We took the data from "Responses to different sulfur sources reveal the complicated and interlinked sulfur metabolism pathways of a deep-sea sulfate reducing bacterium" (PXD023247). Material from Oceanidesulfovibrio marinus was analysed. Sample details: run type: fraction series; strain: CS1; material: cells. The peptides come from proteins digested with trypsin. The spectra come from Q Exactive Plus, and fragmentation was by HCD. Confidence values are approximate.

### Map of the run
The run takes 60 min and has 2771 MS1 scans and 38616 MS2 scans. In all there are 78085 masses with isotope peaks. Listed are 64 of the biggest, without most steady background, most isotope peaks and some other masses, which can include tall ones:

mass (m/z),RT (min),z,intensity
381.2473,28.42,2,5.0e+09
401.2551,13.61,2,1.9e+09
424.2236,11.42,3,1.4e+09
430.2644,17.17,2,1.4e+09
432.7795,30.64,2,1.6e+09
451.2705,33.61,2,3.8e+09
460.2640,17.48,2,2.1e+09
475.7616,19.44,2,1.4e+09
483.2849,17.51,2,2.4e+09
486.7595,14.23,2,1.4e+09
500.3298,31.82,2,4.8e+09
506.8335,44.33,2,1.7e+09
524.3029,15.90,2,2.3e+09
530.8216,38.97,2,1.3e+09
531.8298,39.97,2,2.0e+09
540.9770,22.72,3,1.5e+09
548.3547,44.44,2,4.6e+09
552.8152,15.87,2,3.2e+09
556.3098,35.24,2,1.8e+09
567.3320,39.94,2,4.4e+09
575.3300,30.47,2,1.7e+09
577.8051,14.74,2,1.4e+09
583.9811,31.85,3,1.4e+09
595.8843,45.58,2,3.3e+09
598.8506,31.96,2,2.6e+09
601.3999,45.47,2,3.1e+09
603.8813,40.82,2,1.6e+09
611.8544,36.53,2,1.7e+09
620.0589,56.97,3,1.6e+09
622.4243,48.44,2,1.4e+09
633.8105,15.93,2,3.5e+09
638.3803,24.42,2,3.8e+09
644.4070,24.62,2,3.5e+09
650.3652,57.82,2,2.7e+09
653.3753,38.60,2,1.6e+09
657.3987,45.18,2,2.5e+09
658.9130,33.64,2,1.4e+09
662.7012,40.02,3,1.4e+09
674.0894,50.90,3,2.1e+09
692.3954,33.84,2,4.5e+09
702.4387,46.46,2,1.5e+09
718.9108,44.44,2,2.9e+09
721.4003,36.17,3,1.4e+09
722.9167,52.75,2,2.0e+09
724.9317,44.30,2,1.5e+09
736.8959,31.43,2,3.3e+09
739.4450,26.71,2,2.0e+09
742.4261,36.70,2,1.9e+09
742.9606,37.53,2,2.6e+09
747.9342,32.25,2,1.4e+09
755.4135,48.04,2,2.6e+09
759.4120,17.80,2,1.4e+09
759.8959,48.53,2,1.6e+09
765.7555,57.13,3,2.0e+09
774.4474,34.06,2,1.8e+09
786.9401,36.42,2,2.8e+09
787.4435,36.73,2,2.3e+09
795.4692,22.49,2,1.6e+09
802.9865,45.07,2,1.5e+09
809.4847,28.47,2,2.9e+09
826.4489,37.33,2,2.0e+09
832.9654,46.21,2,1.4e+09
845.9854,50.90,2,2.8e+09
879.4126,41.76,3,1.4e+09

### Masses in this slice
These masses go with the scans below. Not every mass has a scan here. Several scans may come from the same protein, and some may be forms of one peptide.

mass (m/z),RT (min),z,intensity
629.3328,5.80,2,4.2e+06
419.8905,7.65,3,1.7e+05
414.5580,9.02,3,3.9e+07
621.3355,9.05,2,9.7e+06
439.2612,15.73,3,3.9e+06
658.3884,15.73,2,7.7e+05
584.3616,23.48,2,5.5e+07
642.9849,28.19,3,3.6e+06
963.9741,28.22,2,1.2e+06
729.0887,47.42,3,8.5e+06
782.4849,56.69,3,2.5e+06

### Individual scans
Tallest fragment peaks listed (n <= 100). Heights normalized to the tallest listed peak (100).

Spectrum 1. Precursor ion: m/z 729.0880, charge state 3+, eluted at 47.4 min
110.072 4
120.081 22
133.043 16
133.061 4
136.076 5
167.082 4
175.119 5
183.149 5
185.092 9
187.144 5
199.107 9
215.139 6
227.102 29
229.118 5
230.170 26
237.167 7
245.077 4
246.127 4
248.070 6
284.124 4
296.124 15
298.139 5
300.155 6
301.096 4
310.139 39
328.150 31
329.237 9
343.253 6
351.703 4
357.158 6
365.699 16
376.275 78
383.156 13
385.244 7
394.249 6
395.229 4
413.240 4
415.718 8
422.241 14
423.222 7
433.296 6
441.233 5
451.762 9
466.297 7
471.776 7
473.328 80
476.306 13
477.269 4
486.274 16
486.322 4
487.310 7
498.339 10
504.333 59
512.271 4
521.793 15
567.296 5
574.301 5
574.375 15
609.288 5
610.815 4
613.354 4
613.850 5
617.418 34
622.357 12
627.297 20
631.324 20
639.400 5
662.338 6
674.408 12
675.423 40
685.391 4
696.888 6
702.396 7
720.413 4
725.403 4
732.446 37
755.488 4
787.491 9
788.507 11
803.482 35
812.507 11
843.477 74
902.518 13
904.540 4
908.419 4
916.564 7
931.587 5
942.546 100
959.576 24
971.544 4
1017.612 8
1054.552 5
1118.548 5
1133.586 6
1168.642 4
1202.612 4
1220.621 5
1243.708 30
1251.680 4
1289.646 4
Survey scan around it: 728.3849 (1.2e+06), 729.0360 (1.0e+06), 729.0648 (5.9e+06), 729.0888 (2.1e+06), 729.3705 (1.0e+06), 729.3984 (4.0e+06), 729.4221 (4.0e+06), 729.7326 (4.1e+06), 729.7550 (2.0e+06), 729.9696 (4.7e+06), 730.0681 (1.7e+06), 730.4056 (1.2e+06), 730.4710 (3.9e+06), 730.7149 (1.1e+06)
Explained peaks:
| m/z | ion |
|---|---|
| 376.275 | y1 +K[+229.1629] |
| 504.333 | y2 +Q |
| 617.418 | y3 +L |
| 732.446 | y4 +D |
| 803.482 | y5 +A |
| 916.564 | y6 +L |
| 1017.612 | y7 +T |
| 1243.708 | y9 +PE |
| 622.357 | y9^2 |
| 574.301 | b3 +[+229.1629]-SEQ |
| 631.324 | b4 +G |
| 843.477 | b6 +VI |
| 942.546 | b7 +V |
| 1168.642 | b9 +PE |
| 486.322 | y2-18 |
| 487.310 | y2-17 |
| 613.354 | y9-18^2 |
| 613.850 | y9-17^2 |
| 1251.680 | b10-18 |
| 300.155 | internal LAD |
| 310.139 | internal PET-18 |
| 328.150 | internal PET |
| 413.240 | internal LADL |
| 441.233 | internal PETL |
| 512.271 | internal PETLA |
| 627.297 | internal PETLAD |
| 230.170 | whole tag |
ID: [+229.1629]-SEQGVIVPETLADLQK[+229.1629]
Conf.: 99%

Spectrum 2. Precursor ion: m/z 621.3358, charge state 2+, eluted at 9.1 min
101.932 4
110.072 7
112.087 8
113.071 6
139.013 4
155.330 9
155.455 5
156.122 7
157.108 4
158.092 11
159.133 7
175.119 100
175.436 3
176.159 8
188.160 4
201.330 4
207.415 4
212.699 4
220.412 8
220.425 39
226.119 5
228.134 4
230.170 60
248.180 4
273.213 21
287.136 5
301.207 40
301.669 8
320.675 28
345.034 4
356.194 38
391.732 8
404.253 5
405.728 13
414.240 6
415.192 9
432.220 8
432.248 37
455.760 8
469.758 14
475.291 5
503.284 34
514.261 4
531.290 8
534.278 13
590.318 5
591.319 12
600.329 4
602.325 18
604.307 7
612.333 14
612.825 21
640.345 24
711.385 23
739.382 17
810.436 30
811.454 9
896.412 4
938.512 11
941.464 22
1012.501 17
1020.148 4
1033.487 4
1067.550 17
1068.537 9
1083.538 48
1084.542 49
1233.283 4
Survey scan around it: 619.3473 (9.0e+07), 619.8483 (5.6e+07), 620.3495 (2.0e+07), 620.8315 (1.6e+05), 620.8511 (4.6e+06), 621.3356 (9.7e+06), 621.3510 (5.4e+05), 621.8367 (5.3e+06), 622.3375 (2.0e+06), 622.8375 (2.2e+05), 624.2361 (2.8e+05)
Explained peaks:
| m/z | ion |
|---|---|
| 175.119 | y1 +R |
| 432.220 | y3 +QE |
| 531.290 | y4 +V |
| 602.325 | y5 +A |
| 301.669 | y5^2 |
| 739.382 | y6 +H |
| 941.464 | y8 +MA |
| 301.207 | b1 +[+229.1629]-A |
| 432.248 | b2 +M |
| 503.284 | b3 +A |
| 640.345 | b4 +H |
| 320.675 | b4^2 |
| 711.385 | b5 +A |
| 356.194 | b5^2 |
| 405.728 | b6^2 +V |
| 938.512 | b7 +Q |
| 469.758 | b7^2 |
| 1067.550 | b8 +E |
| 534.278 | b8^2 |
| 157.108 | y1-18 |
| 158.092 | y1-17 |
| 287.136 | y2-17 |
| 415.192 | y3-17 |
| 514.261 | y4-17 |
| 414.240 | b2-18 |
| 273.213 | a1 |
| 404.253 | a2 |
| 475.291 | a3 |
| 612.333 | precursor-18^2 |
| 612.825 | precursor-17^2 |
| 228.134 | internal VQ |
| 110.072 | immonium H |
| 112.087 | immonium R-17 |
| 230.170 | whole tag |
ID: [+229.1629]-AMAHAVQER
Conf.: 99%

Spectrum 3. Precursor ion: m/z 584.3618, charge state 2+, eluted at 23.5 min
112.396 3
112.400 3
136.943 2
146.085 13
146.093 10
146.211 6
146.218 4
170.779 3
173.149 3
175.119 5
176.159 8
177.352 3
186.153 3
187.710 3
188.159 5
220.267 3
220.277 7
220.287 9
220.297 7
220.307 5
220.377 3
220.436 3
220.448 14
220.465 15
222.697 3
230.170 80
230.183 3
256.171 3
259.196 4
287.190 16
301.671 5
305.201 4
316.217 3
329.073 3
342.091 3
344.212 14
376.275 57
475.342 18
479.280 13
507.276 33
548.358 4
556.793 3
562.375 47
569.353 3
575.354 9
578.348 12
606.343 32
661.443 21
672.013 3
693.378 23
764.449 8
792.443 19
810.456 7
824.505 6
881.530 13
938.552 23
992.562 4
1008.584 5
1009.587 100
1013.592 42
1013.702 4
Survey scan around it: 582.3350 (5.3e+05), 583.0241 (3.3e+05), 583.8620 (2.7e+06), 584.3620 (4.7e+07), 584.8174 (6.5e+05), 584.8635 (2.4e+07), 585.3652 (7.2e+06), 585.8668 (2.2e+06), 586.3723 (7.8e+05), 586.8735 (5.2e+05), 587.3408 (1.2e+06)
Explained peaks:
| m/z | ion |
|---|---|
| 376.275 | y1 +K[+229.1629] |
| 475.342 | y2 +V |
| 562.375 | y3 +S |
| 661.443 | y4 +V |
| 824.505 | y5 +Y |
| 881.530 | y6 +G |
| 287.190 | b1 +[+229.1629]-G |
| 344.212 | b2 +G |
| 507.276 | b3 +Y |
| 606.343 | b4 +V |
| 693.378 | b5 +S |
| 792.443 | b6 +V |
| 259.196 | a1 |
| 316.217 | a2 |
| 479.280 | a3 |
| 578.348 | a4 |
| 764.449 | a6 |
| 575.354 | precursor-18^2 |
| 230.170 | whole tag |
ID: [+229.1629]-GGYVSVK[+229.1629]
Conf.: 99%

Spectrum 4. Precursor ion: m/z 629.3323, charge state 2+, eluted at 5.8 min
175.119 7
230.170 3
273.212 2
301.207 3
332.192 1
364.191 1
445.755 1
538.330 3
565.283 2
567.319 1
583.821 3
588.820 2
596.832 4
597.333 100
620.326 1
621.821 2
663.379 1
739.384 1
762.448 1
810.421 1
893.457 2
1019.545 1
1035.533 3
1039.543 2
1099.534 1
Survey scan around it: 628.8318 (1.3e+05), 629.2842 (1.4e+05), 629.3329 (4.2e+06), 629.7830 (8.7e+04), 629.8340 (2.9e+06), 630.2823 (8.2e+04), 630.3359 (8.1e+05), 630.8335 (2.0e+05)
Relative to scan 2, the neutral mass is about 15.99 Da heavier. Shared peaks include scan 2's b1, y1 and y6. Shifted by that mass, divided by the ion's charge: that scan's b5^2 to 364.191.
Explained peaks:
| m/z | ion |
|---|---|
| 175.119 | y1 +R |
| 739.384 | y6 |
| 810.421 | y7 +A |
| 301.207 | b1 +[+229.1629]-A |
| 364.191 | b5^2 |
| 893.457 | y8-64 |
| 663.379 | b5-64 |
| 762.448 | b6-64 |
| 1019.545 | b8-64 |
| 273.212 | a1 |
| 597.333 | precursor-64^2 |
| 620.326 | precursor-18^2 |
| 230.170 | whole tag |
ID: [+229.1629]-AM[+15.9949]AHAVQER
Conf.: 90%

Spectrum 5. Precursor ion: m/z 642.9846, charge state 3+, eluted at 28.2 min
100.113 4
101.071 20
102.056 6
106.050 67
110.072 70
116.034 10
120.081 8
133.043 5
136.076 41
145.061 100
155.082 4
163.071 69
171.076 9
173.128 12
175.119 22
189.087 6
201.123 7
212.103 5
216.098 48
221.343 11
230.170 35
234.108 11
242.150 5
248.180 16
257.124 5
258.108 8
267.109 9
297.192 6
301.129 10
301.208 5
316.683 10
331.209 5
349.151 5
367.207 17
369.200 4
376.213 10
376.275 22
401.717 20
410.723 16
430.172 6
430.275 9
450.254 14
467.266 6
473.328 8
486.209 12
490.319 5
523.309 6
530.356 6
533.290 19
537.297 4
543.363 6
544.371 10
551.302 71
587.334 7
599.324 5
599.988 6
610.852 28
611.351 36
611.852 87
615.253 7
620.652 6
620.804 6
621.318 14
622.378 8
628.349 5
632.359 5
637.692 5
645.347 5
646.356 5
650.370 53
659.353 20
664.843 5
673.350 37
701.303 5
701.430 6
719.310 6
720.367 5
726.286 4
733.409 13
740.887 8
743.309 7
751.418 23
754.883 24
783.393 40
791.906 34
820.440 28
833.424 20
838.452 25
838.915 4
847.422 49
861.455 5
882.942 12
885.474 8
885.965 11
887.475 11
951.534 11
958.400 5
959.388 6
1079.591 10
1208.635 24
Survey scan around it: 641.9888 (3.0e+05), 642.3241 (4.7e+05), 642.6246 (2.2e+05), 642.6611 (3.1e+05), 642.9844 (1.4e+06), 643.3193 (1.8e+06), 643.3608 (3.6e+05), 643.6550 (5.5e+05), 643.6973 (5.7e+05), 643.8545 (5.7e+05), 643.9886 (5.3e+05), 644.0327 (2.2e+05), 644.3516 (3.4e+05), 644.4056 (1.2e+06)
Explained peaks:
| m/z | ion |
|---|---|
| 106.050 | y1 +S |
| 163.071 | y2 +G |
| 234.108 | y3 +A |
| 719.310 | y7 |
| 450.254 | b2 +[+229.1629]-GY |
| 551.302 | b3 +T |
| 650.370 | b4 +V |
| 751.418 | b5 +T |
| 838.452 | b6 +S |
| 951.534 | b7 +L |
| 1079.591 | b8 +Q |
| 1208.635 | b9 +E |
| 673.350 | b10^2 +H |
| 754.883 | b11^2 +Y |
| 783.393 | b12^2 +G |
| 847.422 | b13^2 +Q |
| 882.942 | b14^2 +A |
| 145.061 | y2-18 |
| 216.098 | y3-18 |
| 701.303 | y7-18 |
| 958.400 | y9-18 |
| 959.388 | y9-17 |
| 533.290 | b3-18 |
| 632.359 | b4-18 |
| 733.409 | b5-18 |
| 820.440 | b6-18 |
| 664.843 | b10-17^2 |
| 838.915 | b13-17^2 |
| 523.309 | a3 |
| 622.378 | a4 |
| 171.076 | internal TS-18 |
| 173.128 | internal TV-28 |
| 189.087 | internal TS |
| 201.123 | internal TV |
| 242.150 | internal LQ |
| 257.124 | internal GQA |
| 258.108 | internal QE |
| 267.109 | internal EH |
| 301.129 | internal HY |
| 349.151 | internal YGQ |
| 430.172 | internal EHY |
| 486.209 | internal HYGQ |
| 101.071 | immonium Q |
| 102.056 | immonium E |
| 110.072 | immonium H |
| 136.076 | immonium Y |
| 230.170 | whole tag |
ID: [+229.1629]-GYTVTSLQEHYGQAGS
Conf.: 99%

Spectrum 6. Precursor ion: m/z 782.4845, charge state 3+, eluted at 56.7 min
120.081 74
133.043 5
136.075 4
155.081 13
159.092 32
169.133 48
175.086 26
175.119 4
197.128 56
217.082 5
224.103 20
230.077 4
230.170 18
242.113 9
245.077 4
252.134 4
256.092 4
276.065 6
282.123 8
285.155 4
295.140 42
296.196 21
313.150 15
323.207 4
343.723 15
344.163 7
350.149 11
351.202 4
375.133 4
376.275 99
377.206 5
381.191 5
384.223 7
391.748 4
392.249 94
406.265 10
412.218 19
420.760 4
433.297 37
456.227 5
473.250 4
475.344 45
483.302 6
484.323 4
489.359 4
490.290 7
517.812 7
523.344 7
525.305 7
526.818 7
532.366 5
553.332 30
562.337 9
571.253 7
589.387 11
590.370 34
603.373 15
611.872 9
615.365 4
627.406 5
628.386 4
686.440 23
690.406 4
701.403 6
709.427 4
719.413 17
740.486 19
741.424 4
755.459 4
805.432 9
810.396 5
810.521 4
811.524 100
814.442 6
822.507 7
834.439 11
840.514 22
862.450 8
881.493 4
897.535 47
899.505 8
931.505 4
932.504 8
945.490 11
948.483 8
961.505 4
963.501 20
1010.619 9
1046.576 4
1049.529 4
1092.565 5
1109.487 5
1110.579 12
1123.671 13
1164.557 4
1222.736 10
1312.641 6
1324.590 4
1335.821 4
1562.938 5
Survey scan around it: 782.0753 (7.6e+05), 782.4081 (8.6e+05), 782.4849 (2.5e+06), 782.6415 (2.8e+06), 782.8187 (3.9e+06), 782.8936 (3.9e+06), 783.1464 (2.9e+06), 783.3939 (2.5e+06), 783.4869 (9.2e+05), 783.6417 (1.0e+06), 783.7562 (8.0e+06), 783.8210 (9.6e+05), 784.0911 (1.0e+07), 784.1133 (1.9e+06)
Explained peaks:
| m/z | ion |
|---|---|
| 376.275 | y1 +K[+229.1629] |
| 433.297 | y2 +G |
| 532.366 | y3 +V |
| 589.387 | y4 +G |
| 686.440 | y5 +P |
| 343.723 | y5^2 |
| 392.249 | y6^2 +P |
| 840.514 | y7 +G |
| 420.760 | y7^2 |
| 897.535 | y8 +G |
| 1010.619 | y9 +L |
| 627.406 | b5 |
| 740.486 | b6 +L |
| 811.524 | b7 +A |
| 1123.671 | b11 |
| 1222.736 | b12 +V |
| 1335.821 | b13 +L |
| 1562.938 | b16 +LGG |
| 603.373 | y11-17^2 |
| 224.103 | internal PGS-18 |
| 242.113 | internal PGS |
| 252.134 | internal GPP |
| 285.155 | internal LGGG |
| 313.150 | internal APGS |
| 351.202 | internal PPGV |
| 412.218 | internal PGSAV |
| 525.305 | internal PGSAVL |
| 230.170 | whole tag |
ID: [+229.1629]-LLGGGLAPGSAVLLGGPPGVGK[+229.1629]
Conf.: 99%

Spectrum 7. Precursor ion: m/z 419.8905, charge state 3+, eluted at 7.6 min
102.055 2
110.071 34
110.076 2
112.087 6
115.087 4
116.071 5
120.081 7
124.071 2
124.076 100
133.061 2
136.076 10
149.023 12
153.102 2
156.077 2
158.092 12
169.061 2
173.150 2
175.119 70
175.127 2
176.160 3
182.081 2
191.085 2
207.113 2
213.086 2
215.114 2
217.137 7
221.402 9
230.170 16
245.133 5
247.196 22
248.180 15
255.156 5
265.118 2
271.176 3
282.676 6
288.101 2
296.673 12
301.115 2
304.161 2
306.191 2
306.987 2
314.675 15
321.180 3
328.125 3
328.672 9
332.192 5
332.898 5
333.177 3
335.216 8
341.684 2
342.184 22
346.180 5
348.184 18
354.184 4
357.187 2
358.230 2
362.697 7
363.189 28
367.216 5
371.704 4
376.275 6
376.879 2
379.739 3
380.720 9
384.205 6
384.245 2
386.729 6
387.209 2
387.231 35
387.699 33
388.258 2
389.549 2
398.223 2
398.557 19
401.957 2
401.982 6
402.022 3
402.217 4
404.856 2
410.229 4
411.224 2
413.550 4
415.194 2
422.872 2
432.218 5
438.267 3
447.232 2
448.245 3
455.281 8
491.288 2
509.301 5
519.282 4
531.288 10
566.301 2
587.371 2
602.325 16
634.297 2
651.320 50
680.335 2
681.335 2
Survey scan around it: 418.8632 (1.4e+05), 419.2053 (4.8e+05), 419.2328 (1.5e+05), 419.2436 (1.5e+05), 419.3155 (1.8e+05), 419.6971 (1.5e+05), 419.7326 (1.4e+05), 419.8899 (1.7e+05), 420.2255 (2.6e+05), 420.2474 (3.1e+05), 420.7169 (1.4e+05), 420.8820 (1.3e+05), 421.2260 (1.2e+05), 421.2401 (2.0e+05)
Compared with scan 2, this peptide measures about 15.99 Da heavier. Recurring here: scan 2's y1, y3, y4 and y5. Shifted by that mass, divided by the ion's charge: that scan's b2 to 448.245, b3 to 519.282, b4^2 to 328.672.
Explained peaks:
| m/z | ion |
|---|---|
| 175.119 | y1 +R |
| 304.161 | y2 +E |
| 432.218 | y3 +Q |
| 531.288 | y4 +V |
| 602.325 | y5 +A |
| 448.245 | b2 +[+229.1629]-AM[+15.9949] |
| 519.282 | b3 +A |
| 328.672 | b4^2 +H |
| 158.092 | y1-17 |
| 415.194 | y3-17 |
| 384.245 | b2-64 |
| 455.281 | b3-64 |
| 491.288 | a3 |
| 398.557 | precursor-64^3 |
| 102.055 | immonium E |
| 110.071 | immonium H |
| 112.087 | immonium R-17 |
| 230.170 | whole tag |
ID: [+229.1629]-AM[+15.9949]AHAVQER
Conf.: 99%

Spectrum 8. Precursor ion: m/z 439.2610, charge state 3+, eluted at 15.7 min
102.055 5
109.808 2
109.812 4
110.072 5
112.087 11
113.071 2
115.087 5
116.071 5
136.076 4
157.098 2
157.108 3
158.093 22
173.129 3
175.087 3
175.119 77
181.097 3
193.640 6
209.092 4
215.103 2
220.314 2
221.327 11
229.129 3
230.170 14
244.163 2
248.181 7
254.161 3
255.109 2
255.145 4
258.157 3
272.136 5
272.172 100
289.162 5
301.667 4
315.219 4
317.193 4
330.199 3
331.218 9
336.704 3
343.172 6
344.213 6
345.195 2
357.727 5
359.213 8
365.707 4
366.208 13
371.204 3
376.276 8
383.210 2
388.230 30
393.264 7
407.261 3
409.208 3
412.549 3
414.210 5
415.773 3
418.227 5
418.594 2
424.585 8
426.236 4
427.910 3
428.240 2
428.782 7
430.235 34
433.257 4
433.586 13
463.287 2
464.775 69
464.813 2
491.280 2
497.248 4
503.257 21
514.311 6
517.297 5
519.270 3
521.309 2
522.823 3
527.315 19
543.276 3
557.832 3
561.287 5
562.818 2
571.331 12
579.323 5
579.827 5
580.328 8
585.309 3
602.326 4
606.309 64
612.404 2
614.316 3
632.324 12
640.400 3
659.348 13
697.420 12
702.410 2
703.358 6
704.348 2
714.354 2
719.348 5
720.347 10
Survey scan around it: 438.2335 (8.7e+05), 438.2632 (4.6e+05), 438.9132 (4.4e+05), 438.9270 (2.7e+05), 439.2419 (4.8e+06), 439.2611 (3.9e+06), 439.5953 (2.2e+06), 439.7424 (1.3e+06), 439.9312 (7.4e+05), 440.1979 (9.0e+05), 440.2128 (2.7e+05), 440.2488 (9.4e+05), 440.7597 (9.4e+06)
Explained peaks:
| m/z | ion |
|---|---|
| 175.119 | y1 +R |
| 289.162 | y2 +N |
| 388.230 | y3 +V |
| 503.257 | y4 +D |
| 602.326 | y5 +V |
| 301.667 | y5^2 |
| 659.348 | y6 +G |
| 193.640 | b1^2 +[+229.1629]-R |
| 244.163 | b2^2 +T |
| 357.727 | b5^2 +GLG |
| 407.261 | b6^2 +V |
| 464.775 | b7^2 +D |
| 514.311 | b8^2 +V |
| 571.331 | b9^2 +N |
| 157.108 | y1-18 |
| 158.093 | y1-17 |
| 272.136 | y2-17 |
| 371.204 | y3-17 |
| 527.315 | b3-17 |
| 640.400 | b4-17 |
| 697.420 | b5-17 |
| 562.818 | b9-17^2 |
| 433.257 | precursor-18^3 |
| 433.586 | precursor-17^3 |
| 112.087 | immonium R-17 |
| 230.170 | whole tag |
ID: [+229.1629]-RTGLGVDVNR
Conf.: 99%

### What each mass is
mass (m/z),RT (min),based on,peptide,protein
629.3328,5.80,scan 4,[+229.1629]-AM[+15.9949]AHAVQER,carB
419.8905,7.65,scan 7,[+229.1629]-AM[+15.9949]AHAVQER,carB
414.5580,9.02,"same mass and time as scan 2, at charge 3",[+229.1629]-AMAHAVQER,carB
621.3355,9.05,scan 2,[+229.1629]-AMAHAVQER,carB
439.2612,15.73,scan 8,[+229.1629]-RTGLGVDVNR,radA
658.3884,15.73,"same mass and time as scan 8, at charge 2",[+229.1629]-RTGLGVDVNR,radA
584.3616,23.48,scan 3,[+229.1629]-GGYVSVK[+229.1629],carB
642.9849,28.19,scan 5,[+229.1629]-GYTVTSLQEHYGQAGS,carB
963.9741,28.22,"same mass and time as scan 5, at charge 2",[+229.1629]-GYTVTSLQEHYGQAGS,carB
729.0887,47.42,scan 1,[+229.1629]-SEQGVIVPETLADLQK[+229.1629],radA
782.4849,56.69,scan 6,[+229.1629]-LLGGGLAPGSAVLLGGPPGVGK[+229.1629],radA

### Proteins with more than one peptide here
- Scans 1, 6 and 8: 3 peptides of DNA repair protein RadA (radA, A0A6P1ZJL0). These scans cover residues 89-110, 331-340 and 438-453 of its 458 residues.
- Scans 2, 3, 4, 5 and 7: 3 peptides of Carbamoyl phosphate synthase large chain (carB, A0ABX6NID7). These scans cover residues 903-909, 1068-1076 and 1080-1095 of its 1095 residues.